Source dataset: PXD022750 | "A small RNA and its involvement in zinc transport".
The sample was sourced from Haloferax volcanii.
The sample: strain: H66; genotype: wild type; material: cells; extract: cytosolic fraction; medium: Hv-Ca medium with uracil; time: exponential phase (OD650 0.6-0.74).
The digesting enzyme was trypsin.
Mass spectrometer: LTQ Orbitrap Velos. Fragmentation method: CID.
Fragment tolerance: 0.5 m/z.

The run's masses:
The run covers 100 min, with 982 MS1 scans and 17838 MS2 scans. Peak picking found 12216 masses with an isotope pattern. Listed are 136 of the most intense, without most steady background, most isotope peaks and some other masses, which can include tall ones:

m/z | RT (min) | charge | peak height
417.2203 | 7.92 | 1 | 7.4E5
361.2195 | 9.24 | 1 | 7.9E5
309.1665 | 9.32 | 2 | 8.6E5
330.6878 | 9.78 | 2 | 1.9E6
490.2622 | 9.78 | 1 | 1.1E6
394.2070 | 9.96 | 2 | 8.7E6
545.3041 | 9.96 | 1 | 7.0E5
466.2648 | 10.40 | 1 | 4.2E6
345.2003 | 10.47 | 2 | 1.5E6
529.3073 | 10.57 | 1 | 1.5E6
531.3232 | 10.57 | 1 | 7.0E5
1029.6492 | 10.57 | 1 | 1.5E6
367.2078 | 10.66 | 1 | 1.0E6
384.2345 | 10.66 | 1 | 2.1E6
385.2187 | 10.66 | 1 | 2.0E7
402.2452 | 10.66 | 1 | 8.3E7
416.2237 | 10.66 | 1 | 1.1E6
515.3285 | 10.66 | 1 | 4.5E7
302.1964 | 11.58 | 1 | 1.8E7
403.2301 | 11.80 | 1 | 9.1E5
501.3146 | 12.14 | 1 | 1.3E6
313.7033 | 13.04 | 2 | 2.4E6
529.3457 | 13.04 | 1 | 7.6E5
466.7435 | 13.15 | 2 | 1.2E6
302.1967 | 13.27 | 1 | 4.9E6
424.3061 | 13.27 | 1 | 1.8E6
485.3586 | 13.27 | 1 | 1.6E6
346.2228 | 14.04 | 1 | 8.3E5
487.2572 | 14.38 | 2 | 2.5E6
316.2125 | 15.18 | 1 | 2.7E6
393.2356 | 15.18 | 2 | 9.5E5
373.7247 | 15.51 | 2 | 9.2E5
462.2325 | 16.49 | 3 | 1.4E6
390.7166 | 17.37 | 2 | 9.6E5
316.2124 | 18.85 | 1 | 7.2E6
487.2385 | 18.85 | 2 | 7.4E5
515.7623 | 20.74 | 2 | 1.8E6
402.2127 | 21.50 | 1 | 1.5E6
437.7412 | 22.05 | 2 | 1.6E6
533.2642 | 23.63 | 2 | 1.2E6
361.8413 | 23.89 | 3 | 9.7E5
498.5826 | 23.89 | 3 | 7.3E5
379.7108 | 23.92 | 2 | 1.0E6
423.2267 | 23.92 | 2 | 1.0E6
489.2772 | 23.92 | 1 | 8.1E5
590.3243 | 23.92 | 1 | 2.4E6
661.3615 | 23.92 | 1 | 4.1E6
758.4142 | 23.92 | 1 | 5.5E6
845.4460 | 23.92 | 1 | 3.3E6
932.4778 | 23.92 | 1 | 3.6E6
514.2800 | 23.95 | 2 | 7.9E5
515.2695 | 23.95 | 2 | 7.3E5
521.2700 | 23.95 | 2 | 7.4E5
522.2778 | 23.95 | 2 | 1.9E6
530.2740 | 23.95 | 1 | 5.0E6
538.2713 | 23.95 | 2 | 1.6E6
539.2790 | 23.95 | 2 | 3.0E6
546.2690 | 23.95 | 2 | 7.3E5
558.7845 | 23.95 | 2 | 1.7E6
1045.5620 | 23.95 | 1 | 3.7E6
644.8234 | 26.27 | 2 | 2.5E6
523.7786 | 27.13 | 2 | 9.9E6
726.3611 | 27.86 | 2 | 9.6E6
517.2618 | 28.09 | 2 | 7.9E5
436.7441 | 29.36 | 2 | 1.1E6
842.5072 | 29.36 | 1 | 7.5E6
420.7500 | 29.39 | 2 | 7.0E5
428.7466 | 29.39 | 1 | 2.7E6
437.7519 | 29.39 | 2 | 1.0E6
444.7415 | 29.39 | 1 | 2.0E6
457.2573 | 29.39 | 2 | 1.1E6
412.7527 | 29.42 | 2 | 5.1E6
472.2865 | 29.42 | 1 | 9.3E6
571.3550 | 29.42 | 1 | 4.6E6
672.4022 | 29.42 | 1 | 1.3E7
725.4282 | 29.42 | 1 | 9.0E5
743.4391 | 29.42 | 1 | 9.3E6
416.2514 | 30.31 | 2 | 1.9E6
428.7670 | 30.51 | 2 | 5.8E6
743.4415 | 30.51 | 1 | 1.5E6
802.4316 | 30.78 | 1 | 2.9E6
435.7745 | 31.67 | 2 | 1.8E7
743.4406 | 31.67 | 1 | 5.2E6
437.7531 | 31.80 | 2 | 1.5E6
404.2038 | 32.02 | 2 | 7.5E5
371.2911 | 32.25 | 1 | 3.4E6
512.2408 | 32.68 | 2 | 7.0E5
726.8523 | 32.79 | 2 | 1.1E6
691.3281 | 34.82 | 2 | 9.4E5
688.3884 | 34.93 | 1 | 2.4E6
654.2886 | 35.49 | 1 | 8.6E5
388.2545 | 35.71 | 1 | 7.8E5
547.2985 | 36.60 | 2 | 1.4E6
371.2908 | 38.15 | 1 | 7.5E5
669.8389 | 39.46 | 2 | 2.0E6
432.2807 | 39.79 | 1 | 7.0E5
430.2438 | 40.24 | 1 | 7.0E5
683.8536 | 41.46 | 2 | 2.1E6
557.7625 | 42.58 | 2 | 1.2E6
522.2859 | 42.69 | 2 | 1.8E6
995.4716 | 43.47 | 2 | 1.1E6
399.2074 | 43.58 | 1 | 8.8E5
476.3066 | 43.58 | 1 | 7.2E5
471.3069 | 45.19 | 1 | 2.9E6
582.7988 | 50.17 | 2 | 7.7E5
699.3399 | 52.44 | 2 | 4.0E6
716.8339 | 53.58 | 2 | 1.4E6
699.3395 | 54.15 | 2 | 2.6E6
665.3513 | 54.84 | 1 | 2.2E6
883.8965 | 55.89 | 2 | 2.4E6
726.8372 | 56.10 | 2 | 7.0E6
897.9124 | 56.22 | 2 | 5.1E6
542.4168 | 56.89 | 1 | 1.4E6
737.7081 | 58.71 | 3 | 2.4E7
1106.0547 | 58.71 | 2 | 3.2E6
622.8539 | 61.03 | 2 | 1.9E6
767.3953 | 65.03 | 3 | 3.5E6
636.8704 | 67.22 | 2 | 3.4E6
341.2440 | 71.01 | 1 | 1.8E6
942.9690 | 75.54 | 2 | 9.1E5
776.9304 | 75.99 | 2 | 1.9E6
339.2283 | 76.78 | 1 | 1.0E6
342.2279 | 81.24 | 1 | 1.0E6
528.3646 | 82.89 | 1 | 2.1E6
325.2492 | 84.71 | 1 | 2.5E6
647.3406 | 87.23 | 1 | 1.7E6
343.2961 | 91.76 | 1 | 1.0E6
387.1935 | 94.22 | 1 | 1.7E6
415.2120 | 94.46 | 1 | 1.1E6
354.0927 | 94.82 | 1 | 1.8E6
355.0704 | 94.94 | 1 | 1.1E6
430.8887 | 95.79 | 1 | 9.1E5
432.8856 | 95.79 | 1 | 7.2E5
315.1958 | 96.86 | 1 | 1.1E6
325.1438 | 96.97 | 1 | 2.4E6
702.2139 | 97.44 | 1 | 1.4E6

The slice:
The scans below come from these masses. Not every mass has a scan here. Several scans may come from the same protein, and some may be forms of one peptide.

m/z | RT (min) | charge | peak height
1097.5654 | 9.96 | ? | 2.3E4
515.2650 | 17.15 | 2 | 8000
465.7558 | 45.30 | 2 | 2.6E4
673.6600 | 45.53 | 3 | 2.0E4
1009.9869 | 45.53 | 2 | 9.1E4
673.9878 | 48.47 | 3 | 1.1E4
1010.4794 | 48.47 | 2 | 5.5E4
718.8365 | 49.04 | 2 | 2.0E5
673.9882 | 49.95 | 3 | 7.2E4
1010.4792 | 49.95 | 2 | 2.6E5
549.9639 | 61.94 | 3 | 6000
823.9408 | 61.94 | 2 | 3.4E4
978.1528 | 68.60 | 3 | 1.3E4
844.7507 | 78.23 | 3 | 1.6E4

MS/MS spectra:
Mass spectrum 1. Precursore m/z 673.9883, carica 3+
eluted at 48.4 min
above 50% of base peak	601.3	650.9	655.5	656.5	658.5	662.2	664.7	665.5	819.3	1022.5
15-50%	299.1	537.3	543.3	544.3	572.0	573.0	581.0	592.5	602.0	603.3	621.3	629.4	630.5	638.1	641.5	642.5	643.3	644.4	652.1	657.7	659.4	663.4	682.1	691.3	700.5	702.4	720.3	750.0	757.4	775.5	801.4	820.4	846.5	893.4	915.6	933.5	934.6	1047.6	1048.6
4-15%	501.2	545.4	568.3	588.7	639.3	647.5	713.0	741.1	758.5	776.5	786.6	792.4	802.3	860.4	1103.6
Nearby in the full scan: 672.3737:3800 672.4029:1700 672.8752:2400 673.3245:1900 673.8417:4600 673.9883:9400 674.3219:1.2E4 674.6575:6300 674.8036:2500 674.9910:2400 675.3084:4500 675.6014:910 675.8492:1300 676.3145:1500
Shortlist: {"EGGDYVVVGN(+0.98)GSQVDPVAEK": "80%", "another sequence or form": "20%"}
Protein: IMP cyclohydrolase (purO, A0A8T5CWI1), if the peptide is right
Annotation:
650.9  y13^2
658.5  y6
819.3  b8
601.3  y12^2
757.4  y7
720.3  b7
700.5  y14^2
801.4  b8-H2O
702.4  b7-H2O
543.3  y5
659.4  y6 iso1
750.0  y15^2
621.3  b6
603.3  b6-H2O
820.4  b8 iso1
682.1  b14^2
802.3  b8-H2O iso1
758.5  y7 iso1
568.3  b12^2

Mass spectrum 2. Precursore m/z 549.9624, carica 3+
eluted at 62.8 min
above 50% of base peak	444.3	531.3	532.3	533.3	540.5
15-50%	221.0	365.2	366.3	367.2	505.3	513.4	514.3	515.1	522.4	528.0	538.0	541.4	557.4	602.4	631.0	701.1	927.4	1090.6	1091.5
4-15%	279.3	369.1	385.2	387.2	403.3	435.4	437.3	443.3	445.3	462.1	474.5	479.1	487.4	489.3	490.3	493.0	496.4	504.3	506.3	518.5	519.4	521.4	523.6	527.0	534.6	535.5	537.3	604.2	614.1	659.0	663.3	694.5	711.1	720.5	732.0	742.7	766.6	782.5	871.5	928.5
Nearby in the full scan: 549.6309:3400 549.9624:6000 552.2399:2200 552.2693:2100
Shortlist: {"IAGVVGDDEAYIGIVR selected as M+1": "90%"}
Protein: IMP cyclohydrolase (purO, A0A8T5CWI1)
Annotation:
444.3  y4
602.4  b12^2
1090.6  b11
927.4  b10
557.4  y5
1091.5  b11 iso1
631.0  b13^2
279.3  y5^2
387.2  y3
445.3  y4 iso1
518.5  y9^2
928.5  b10 iso1
732.0  y14^2
720.5  y6
604.2  y11^2

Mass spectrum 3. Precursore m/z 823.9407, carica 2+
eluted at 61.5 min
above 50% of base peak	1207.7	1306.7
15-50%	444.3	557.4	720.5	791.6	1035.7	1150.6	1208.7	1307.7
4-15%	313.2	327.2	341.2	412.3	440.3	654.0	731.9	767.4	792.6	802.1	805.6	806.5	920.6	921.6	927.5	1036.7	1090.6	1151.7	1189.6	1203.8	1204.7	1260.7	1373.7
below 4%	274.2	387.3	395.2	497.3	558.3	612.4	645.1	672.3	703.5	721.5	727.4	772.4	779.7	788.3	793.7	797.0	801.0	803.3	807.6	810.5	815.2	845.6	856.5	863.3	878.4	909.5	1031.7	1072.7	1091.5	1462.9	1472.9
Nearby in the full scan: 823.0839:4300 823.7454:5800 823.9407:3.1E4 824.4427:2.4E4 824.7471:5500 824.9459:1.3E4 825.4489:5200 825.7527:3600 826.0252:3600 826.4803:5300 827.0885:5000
Shortlist: {"IAGVVGDDEAYIGIVR": "99%"}
Protein: IMP cyclohydrolase (purO, A0A8T5CWI1)
Annotation:
1207.7  y11
1306.7  y12
1208.7  y11 iso1
444.3  y4
720.5  y6
1307.7  y12 iso1
1150.6  y10
1035.7  y9
557.4  y5
791.6  y7
1203.8  b12
654.0  y12^2
920.6  y8
1090.6  b11
731.9  y14^2
313.2  a4
440.3  b5
341.2  b4
412.3  a5
927.5  b10
1373.7  b14
1151.7  y10 iso1
1036.7  y9 iso1
792.6  y7 iso1
1204.7  b12 iso1
1260.7  b13
1189.6  y11-H2O
921.6  y8 iso1
727.4  b8
815.2  parent-H2O^2
274.2  y2
856.5  b9
1462.9  y14
1472.9  b15
387.3  y3
721.5  y6 iso1
612.4  b7
909.5  b10-H2O
497.3  b6
1072.7  b11-H2O
558.3  y5 iso1
1091.5  b11 iso1

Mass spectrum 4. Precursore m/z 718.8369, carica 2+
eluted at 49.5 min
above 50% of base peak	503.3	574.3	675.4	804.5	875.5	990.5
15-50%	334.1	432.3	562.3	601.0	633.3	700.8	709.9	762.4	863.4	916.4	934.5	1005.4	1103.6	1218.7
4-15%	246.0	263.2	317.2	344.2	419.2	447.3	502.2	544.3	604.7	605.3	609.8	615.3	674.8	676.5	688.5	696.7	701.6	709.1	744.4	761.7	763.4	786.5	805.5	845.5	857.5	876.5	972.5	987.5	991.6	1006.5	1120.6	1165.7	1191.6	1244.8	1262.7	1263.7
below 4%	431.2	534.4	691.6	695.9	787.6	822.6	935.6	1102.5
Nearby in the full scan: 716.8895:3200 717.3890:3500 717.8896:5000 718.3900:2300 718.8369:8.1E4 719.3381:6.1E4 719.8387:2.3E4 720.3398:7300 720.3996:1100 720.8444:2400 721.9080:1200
Shortlist: {"AFDLDAETAADAAR": "99%"}
Protein: IMP cyclohydrolase (purO, A0A8T5CWI1)
Annotation:
990.5  y10
675.4  y7
804.5  y8
503.3  y5
875.5  y9
574.3  y6
934.5  b9
762.4  b7
633.3  b6
432.3  y4
863.4  b8
334.1  b3
709.9  parent-H2O^2
562.3  b5
1005.4  b10
916.4  b9-H2O
1218.7  y12
1103.6  y11
601.0  y12-H2O^2
1262.7  b13
1120.6  b11
972.5  y10-H2O
447.3  b4
744.4  b7-H2O
786.5  y8-H2O
317.2  y3
615.3  b6-H2O
987.5  b10-H2O
544.3  b5-H2O
845.5  b8-H2O
1191.6  b12
991.6  y10 iso1
857.5  y9-H2O
676.5  y7 iso1
605.3  a6
876.5  y9 iso1
609.8  y12^2
805.5  y8 iso1
1006.5  b10 iso1
1263.7  b13 iso1
763.4  b7 iso1
787.6  y8-H2O iso1
534.4  a5
935.6  b9 iso1
1102.5  b11-H2O

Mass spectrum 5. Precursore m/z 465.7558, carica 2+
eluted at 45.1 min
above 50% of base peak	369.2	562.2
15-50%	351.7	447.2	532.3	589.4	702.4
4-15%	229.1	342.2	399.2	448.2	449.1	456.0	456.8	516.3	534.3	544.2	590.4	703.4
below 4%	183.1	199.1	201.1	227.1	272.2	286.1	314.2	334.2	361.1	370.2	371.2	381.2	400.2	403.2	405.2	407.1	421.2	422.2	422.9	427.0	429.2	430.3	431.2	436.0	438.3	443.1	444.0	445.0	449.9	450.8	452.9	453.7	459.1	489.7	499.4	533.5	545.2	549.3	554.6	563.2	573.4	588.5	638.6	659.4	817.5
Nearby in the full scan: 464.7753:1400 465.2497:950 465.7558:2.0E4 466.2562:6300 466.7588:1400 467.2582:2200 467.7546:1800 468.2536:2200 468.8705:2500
Shortlist: {"LDLGYPPR": "99%"}
Protein: IMP cyclohydrolase (purO, A0A8T5CWI1)
Annotation:
369.2  y3
562.2  b5
589.4  y5
702.4  y6
351.7  y6^2
532.3  y4
456.8  parent-H2O^2
544.2  b5-H2O
229.1  b2
342.2  b3
399.2  b4
703.4  y6 iso1
590.4  y5 iso1
381.2  b4-H2O
563.2  b5 iso1
817.5  y7
370.2  y3 iso1
201.1  a2
533.5  y4 iso1
314.2  a3
272.2  y2
545.2  b5-H2O iso1
400.2  b4 iso1

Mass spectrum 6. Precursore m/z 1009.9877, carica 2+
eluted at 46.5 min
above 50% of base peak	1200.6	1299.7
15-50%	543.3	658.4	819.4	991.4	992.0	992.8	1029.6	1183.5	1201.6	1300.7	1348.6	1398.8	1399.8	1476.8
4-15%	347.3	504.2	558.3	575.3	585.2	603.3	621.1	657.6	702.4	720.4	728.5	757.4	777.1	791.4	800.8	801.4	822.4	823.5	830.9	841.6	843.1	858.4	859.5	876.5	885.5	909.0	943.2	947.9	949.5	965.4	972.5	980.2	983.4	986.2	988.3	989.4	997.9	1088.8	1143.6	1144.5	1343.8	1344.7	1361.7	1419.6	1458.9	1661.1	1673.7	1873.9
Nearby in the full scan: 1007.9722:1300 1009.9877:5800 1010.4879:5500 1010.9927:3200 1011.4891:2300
Shortlist: {"EGGDYVVVGNGSQVDPVAEK": "99%"}
Protein: IMP cyclohydrolase (purO, A0A8T5CWI1)
Annotation:
1200.6  y12
1299.7  y13
1398.8  y14
1201.6  y12 iso1
543.3  y5
1300.7  y13 iso1
1029.6  y10
1476.8  b15
819.4  b8
658.4  y6
1399.8  y14 iso1
1183.5  y12-NH3
720.4  b7
1143.6  y11
504.2  b5-H2O
1343.8  b14-H2O
621.1  b6
702.4  b7-H2O
801.4  b8-H2O
1344.7  b14-H2O iso1
603.3  b6-H2O
885.5  y8
972.5  y9 or b10-H2O
347.3  y3
791.4  a8
1361.7  b14
830.9  y16^2
876.5  b9
1144.5  y11 iso1
757.4  y7
858.4  b9-H2O

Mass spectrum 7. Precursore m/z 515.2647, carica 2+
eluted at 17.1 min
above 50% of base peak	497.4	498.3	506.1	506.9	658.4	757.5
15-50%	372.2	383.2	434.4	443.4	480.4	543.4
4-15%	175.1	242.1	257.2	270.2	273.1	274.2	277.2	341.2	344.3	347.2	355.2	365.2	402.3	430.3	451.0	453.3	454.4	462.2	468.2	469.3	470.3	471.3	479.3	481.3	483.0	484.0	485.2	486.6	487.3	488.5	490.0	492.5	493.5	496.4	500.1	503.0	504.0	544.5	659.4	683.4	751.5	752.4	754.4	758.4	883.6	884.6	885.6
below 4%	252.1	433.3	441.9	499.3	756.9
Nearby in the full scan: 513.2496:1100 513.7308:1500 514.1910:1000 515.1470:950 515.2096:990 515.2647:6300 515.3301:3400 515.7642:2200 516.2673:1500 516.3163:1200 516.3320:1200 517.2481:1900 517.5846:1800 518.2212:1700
Relative to scan 6, this peptide measures about 989.45 Da lighter. Shared peaks include scan 6's y3, y5, y6, y7 and y8. Shifted by that mass: that scan's b14 to 372.2 (b4 here), b15 to 487.3 (b5 here).
Shortlist: {"GSQVDPVAEK": "99%"}
Protein: IMP cyclohydrolase (purO, A0A8T5CWI1)
Annotation:
506.1  parent-H2O^2
658.4  y6
757.5  y7
443.4  y8^2
543.4  y5
372.2  b4
434.4  y8-H2O^2
487.3  b5
754.4  b8
659.4  y6 iso1
758.4  y7 iso1
273.1  b3
347.2  y3
469.3  b5-H2O
355.2  b4-NH3
683.4  b7
883.6  b9
885.6  y8
544.5  y5 iso1

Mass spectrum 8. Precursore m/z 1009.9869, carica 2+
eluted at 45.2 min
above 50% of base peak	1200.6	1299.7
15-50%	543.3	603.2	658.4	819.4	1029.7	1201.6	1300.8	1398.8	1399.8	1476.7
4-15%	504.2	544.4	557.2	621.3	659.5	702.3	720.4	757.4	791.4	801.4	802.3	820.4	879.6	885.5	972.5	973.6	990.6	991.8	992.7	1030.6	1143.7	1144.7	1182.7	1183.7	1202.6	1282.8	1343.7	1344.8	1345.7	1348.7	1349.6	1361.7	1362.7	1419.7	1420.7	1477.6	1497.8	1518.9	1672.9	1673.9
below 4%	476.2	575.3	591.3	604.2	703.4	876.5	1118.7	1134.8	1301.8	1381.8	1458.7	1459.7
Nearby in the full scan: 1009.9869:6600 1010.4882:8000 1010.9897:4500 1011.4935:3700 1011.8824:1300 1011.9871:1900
Same precursor as scan 6. The peaks in common include that scan's y6, y7, y8, y10, y11, y12, y13 and y14.
Shortlist: {"EGGDYVVVGNGSQVDPVAEK": "99%"}
Protein: IMP cyclohydrolase (purO, A0A8T5CWI1)
Annotation:
1200.6  y12
1299.7  y13
1201.6  y12 iso1
543.3  y5
1398.8  y14
1300.8  y13 iso1
819.4  b8
658.4  y6
603.2  b6-H2O
1399.8  y14 iso1
1029.7  y10
1476.7  b15
702.3  b7-H2O
720.4  b7
1143.7  y11
1477.6  b15 iso1
801.4  b8-H2O
1030.6  y10 iso1
757.4  y7
1361.7  b14
504.2  b5-H2O
621.3  b6
820.4  b8 iso1
1344.8  b14-NH3
1672.9  b17
1497.8  y15
544.4  y5 iso1
791.4  a8
1343.7  b14-H2O
1144.7  y11 iso1
1673.9  b17 iso1
659.5  y6 iso1
885.5  y8
990.6  b10
802.3  b8-H2O iso1
1182.7  y12-H2O
1362.7  b14 iso1
1345.7  b14-NH3 iso1
1381.8  y14-NH3
703.4  b7-H2O iso1
876.5  b9
1458.7  b15-H2O

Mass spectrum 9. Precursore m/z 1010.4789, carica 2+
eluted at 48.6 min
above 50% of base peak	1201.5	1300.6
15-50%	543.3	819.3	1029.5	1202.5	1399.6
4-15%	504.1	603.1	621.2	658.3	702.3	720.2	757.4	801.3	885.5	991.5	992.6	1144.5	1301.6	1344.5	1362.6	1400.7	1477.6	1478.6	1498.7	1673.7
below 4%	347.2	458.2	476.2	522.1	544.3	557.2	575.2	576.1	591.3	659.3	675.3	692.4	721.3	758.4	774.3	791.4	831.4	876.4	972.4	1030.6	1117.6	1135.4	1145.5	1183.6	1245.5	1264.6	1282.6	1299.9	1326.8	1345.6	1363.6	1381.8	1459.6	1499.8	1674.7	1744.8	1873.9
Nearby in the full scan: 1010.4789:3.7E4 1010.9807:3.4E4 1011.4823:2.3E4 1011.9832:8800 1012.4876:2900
Relative to scan 6, this peptide measures about 0.98 Da heavier. Recurring here: scan 6's b8, b9, y3, y5, y6, y7, y8 and y10.
Shortlist: {"EGGDYVVVGN(+0.98)GSQVDPVAEK": "99%"}
Protein: IMP cyclohydrolase (purO, A0A8T5CWI1)
Annotation:
1201.5  y12
1300.6  y13
1399.6  y14
1202.5  y12 iso1
819.3  b8
543.3  y5
1029.5  y10
1477.6  b15
603.1  b6-H2O
658.3  y6
720.2  b7
1301.6  y13 iso1
1362.6  b14
702.3  b7-H2O
1144.5  y11
991.5  b10
757.4  y7
1344.5  b14-H2O
801.3  b8-H2O
621.2  b6
1400.7  y14 iso1
1673.7  b17
504.1  b5-H2O
1478.6  b15 iso1
1498.7  y15
885.5  y8
972.4  y9
1183.6  y12-H2O
1030.6  y10 iso1
1282.6  y13-H2O
876.4  b9
1363.6  b14 iso1
1674.7  b17 iso1
1744.8  b18
1145.5  y11 iso1
721.3  b7 iso1
544.3  y5 iso1
659.3  y6 iso1
791.4  a8
522.1  b5
1245.5  b13-H2O
1135.4  b12
1499.8  y15 iso1
692.4  a7
831.4  y16^2
758.4  y7 iso1
347.2  y3
1459.6  b15-H2O

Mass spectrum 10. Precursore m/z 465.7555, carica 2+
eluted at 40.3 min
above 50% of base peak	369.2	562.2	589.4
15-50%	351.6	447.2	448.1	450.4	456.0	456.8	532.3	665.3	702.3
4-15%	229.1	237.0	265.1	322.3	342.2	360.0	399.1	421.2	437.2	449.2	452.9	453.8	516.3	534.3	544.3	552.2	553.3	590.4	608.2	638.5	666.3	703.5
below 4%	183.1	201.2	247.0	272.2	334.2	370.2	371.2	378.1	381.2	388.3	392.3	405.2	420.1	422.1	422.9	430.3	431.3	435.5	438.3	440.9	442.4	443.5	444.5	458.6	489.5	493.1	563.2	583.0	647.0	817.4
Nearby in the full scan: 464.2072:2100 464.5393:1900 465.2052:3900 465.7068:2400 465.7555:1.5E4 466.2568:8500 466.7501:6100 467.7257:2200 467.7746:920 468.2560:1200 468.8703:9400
The same precursor as scan 5, but 5 min earlier. Shared peaks include scan 5's b5, y2, y3, y4, y5, y6, y6^2 and y7.
Shortlist: {"LDLGYPPR": "99%"}
Protein: IMP cyclohydrolase (purO, A0A8T5CWI1)
Annotation:
369.2  y3
562.2  b5
589.4  y5
702.3  y6
532.3  y4
456.8  parent-H2O^2
351.6  y6^2
342.2  b3
544.3  b5-H2O
229.1  b2
399.1  b4
590.4  y5 iso1
703.5  y6 iso1
563.2  b5 iso1
201.2  a2
381.2  b4-H2O
370.2  y3 iso1
817.4  y7
272.2  y2

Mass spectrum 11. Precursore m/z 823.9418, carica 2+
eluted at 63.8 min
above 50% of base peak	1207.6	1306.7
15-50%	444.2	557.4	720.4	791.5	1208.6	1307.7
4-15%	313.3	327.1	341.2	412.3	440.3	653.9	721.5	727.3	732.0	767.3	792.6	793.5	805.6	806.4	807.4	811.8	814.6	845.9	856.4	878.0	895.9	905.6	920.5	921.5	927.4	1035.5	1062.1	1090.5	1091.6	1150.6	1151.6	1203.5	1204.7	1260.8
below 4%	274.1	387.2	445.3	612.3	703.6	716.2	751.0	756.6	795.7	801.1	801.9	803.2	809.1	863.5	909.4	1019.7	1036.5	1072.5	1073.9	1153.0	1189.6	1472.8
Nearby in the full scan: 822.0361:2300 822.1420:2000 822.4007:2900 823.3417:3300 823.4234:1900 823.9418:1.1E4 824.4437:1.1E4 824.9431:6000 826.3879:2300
The same precursor as scan 3, but 2 min later. The peaks in common include scan 3's y7, y8, y9, y10, y11, y12, y12^2 and y14^2.
Shortlist: {"IAGVVGDDEAYIGIVR": "99%"}
Protein: IMP cyclohydrolase (purO, A0A8T5CWI1)
Annotation:
1207.6  y11
1306.7  y12
1208.6  y11 iso1
1307.7  y12 iso1
444.2  y4
791.5  y7
557.4  y5
720.4  y6
1203.5  b12
1150.6  y10
1035.5  y9
732.0  y14^2
653.9  y12^2
920.5  y8
1090.5  b11
1204.7  b12 iso1
440.3  b5
313.3  a4
341.2  b4
721.5  y6 iso1
927.4  b10
792.6  y7 iso1
1151.6  y10 iso1
412.3  a5
921.5  y8 iso1
856.4  b9
727.3  b8
1091.6  b11 iso1
1036.5  y9 iso1
1072.5  b11-H2O
909.4  b10-H2O
1472.8  b15
1189.6  y11-H2O
387.2  y3
274.1  y2
445.3  y4 iso1
612.3  b7

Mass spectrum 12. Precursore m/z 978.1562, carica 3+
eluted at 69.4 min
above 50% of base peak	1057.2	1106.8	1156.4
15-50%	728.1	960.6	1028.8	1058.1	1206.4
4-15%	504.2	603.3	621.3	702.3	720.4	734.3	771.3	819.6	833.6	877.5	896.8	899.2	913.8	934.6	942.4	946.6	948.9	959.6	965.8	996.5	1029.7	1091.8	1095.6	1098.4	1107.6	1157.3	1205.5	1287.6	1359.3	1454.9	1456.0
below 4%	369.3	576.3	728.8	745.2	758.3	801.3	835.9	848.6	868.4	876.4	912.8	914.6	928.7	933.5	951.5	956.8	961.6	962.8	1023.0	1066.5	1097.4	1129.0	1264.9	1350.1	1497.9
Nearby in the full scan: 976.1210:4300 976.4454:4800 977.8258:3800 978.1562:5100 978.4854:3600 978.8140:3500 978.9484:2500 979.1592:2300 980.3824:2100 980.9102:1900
Shortlist: {"EGGDYVVVGN(+0.98)GSQVDPVAEKLDLGYPPR selected as M+1": "90%"}
Protein: IMP cyclohydrolase (purO, A0A8T5CWI1)
Annotation:
1057.2  y20^2
1156.4  y22^2
1106.8  y21^2
1028.8  y19^2
728.1  y13^2
1454.9  y13
720.4  b7
702.3  y6 or b7-H2O
1205.5  y23^2
603.3  b6-H2O
1456.0  y13 iso1
621.3  b6
899.2  y16^2
504.2  b5-H2O
876.4  b9
369.3  y3
933.5  y17-H2O^2

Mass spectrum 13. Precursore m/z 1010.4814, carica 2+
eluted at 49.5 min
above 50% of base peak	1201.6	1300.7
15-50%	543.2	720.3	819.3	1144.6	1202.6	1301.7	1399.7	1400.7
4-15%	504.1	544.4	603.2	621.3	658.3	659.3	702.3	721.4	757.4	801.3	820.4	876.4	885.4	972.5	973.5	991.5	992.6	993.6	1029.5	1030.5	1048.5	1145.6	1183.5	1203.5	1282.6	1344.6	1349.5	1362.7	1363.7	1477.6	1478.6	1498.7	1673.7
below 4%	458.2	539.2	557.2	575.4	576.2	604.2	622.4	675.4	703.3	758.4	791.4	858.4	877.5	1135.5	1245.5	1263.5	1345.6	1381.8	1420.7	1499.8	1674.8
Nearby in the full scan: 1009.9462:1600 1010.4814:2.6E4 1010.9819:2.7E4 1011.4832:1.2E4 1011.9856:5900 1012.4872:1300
The same precursor as scan 9. Shared peaks include that scan's y8, y9, y10, y11, y12, y13, y14 and y15.
Shortlist: {"EGGDYVVVGN(+0.98)GSQVDPVAEK": "99%"}
Protein: IMP cyclohydrolase (purO, A0A8T5CWI1)
Annotation:
1201.6  y12
1300.7  y13
1202.6  y12 iso1
1399.7  y14
1301.7  y13 iso1
543.2  y5
1400.7  y14 iso1
819.3  b8
720.3  b7
1144.6  y11
972.5  y9
1029.5  y10
603.2  b6-H2O
1477.6  b15
658.3  y6
702.3  b7-H2O
1478.6  b15 iso1
1362.7  b14
504.1  b5-H2O
991.5  b10
1145.6  y11 iso1
801.3  b8-H2O
1030.5  y10 iso1
757.4  y7
876.4  b9
621.3  b6
820.4  b8 iso1
1673.7  b17
1344.6  b14-H2O
1363.7  b14 iso1
1183.5  y12-H2O
1498.7  y15
885.4  y8
1048.5  b11
721.4  b7 iso1
659.3  y6 iso1
1282.6  y13-H2O
544.4  y5 iso1
1263.5  b13
858.4  b9-H2O
1245.5  b13-H2O
758.4  y7 iso1
1499.8  y15 iso1
791.4  a8
1674.8  b17 iso1
1381.8  y14-H2O
877.5  b9 iso1
1135.5  b12
622.4  b6 iso1

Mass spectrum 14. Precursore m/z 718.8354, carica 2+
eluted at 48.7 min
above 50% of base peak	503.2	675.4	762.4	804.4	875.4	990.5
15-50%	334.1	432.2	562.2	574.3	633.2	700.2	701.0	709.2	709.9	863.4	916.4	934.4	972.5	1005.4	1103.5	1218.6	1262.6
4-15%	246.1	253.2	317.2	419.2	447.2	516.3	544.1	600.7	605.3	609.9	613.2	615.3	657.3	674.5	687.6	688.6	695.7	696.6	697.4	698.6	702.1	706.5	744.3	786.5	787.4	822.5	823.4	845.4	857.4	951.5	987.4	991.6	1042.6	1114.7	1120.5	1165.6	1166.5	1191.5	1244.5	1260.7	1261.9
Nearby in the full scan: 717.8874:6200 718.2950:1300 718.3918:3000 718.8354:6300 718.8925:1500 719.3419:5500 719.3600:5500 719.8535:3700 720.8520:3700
Same precursor as scan 4. Shared peaks include that scan's y6, y7, y8, y9, y10, y11, y12 and y12^2.
Shortlist: {"AFDLDAETAADAAR": "99%"}
Protein: IMP cyclohydrolase (purO, A0A8T5CWI1)
Annotation:
990.5  y10
675.4  y7
804.4  y8
503.2  y5
875.4  y9
762.4  b7
574.3  y6
934.4  b9
432.2  y4
633.2  b6
334.1  b3
562.2  b5
1218.6  y12
863.4  b8
709.9  parent-H2O^2
1005.4  b10
1103.5  y11
916.4  b9-H2O
1262.6  b13
972.5  y10-H2O
786.5  y8-H2O
447.2  b4
987.4  b10-H2O
317.2  y3
1120.5  b11
1191.5  b12
845.4  b8-H2O
857.4  y9-H2O
615.3  b6-H2O
419.2  a4
744.3  b7-H2O
1244.5  b13-H2O
674.5  y13-H2O^2
657.3  y7-H2O
605.3  a6
609.9  y12^2
991.6  y10 iso1
246.1  y2

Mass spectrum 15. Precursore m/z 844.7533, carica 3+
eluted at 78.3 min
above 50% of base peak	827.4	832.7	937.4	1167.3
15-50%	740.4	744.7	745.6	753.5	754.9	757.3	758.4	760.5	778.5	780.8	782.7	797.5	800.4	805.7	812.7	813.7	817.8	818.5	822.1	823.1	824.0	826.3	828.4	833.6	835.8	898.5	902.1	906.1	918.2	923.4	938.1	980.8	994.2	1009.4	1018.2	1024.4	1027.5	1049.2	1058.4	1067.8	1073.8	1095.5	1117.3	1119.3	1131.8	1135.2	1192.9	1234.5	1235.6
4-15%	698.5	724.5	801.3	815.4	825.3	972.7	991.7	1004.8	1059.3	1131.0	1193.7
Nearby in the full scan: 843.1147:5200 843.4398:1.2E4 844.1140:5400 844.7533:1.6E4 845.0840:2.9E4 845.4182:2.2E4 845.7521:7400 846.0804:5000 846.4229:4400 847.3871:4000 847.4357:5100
Shortlist: {"DALVVEAVTEPTLVATYEEDDPR": "99%"}
Protein: IMP cyclohydrolase (purO, A0A8T5CWI1)
Annotation:
817.8  y14^2
753.5  y13^2
918.2  y16^2
1067.8  y19^2
898.5  b9
1073.8  b20^2
1117.3  y20^2
1027.5  b10
1018.2  y18^2
760.5  y6
923.4  y7
797.5  b8
754.9  b15^2
1095.5  y9
1024.4  y8
805.7  b16^2
698.5  b7
1131.0  b21^2

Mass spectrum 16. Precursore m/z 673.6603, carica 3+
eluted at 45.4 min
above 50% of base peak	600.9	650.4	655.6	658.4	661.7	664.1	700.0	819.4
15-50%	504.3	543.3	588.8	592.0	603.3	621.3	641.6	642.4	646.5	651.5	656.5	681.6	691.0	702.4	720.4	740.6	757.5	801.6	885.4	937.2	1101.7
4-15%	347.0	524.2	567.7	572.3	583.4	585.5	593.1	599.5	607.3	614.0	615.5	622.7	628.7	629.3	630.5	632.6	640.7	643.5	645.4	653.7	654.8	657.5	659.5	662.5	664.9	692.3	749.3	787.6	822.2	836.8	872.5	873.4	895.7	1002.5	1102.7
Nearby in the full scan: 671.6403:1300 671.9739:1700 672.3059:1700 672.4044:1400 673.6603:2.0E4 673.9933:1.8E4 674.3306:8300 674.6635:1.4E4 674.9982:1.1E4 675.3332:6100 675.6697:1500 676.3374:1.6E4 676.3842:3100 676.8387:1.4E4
Same neutral mass as scan 8, in a different charge state and at about the same time. The peaks in common include scan 8's b6, b7, b8, y5, y6, y7 and y8.
Shortlist: {"EGGDYVVVGNGSQVDPVAEK": "99%"}
Protein: IMP cyclohydrolase (purO, A0A8T5CWI1)
Annotation:
600.9  y12^2
650.4  y13^2
819.4  b8
658.4  y6
700.0  y14^2
757.5  y7
720.4  b7
702.4  b7-H2O
603.3  b6-H2O
543.3  y5
621.3  b6
885.4  y8
681.6  b14^2
504.3  b5-H2O
749.3  y15^2
572.3  y11^2
659.5  y6 iso1
524.2  b11^2
872.5  b18^2
787.6  b16^2
822.2  y16-H2O^2

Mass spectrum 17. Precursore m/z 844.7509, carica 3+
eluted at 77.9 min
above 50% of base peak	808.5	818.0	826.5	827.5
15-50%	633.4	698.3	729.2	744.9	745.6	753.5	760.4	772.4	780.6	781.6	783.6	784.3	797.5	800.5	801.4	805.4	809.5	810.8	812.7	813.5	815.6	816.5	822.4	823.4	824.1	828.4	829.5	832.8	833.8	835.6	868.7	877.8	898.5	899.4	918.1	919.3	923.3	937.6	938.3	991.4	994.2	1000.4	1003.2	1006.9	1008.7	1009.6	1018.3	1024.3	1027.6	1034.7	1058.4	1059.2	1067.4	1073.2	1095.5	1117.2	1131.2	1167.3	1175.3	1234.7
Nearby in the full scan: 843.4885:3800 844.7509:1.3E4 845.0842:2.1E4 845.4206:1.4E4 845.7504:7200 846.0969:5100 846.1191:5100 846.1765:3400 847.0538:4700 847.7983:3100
The same precursor as scan 15 and at about the same time. The peaks in common include scan 15's y8, y9, y13^2, y14^2, y16^2, y18^2, y19^2 and y20^2.
Shortlist: {"DALVVEAVTEPTLVATYEEDDPR": "99%"}
Protein: IMP cyclohydrolase (purO, A0A8T5CWI1)
Annotation:
818.0  y14^2
898.5  b9
918.1  y16^2
1117.2  y20^2
868.7  y15^2
923.3  y7
797.5  b8
1131.2  b21^2
753.5  y13^2
1027.6  b10
805.4  b16^2
1067.4  y19^2
1018.3  y18^2
760.4  y6
1024.3  y8
1095.5  y9
698.3  b7
899.4  b9 iso1

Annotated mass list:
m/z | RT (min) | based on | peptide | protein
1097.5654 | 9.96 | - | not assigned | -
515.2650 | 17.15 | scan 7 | GSQVDPVAEK | purO
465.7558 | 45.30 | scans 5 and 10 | LDLGYPPR | purO
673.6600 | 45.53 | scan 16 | EGGDYVVVGNGSQVDPVAEK | purO
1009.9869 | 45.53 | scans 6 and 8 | EGGDYVVVGNGSQVDPVAEK | purO
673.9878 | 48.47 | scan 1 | EGGDYVVVGN(+0.98)GSQVDPVAEK (uncertain) | purO, if the peptide is right
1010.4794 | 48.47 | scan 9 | EGGDYVVVGN(+0.98)GSQVDPVAEK | purO
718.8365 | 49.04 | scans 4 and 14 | AFDLDAETAADAAR | purO
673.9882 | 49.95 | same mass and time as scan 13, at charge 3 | EGGDYVVVGN(+0.98)GSQVDPVAEK | purO
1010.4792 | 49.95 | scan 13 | EGGDYVVVGN(+0.98)GSQVDPVAEK | purO
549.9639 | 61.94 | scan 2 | IAGVVGDDEAYIGIVR selected as M+1 | purO
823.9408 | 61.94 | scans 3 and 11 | IAGVVGDDEAYIGIVR | purO
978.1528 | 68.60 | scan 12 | EGGDYVVVGN(+0.98)GSQVDPVAEKLDLGYPPR selected as M+1 | purO
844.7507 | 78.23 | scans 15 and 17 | DALVVEAVTEPTLVATYEEDDPR | purO

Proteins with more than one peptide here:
- Scans 2, 3, 4, 5, 6, 7, 8, 9, 10, 11, 12, 13, 14, 15, 16 and 17: 7 peptides of IMP cyclohydrolase (purO, A0A8T5CWI1). These scans cover residues 58-85, 107-122 and 124-160 of its 190 residues. Scan 1 may belong here too.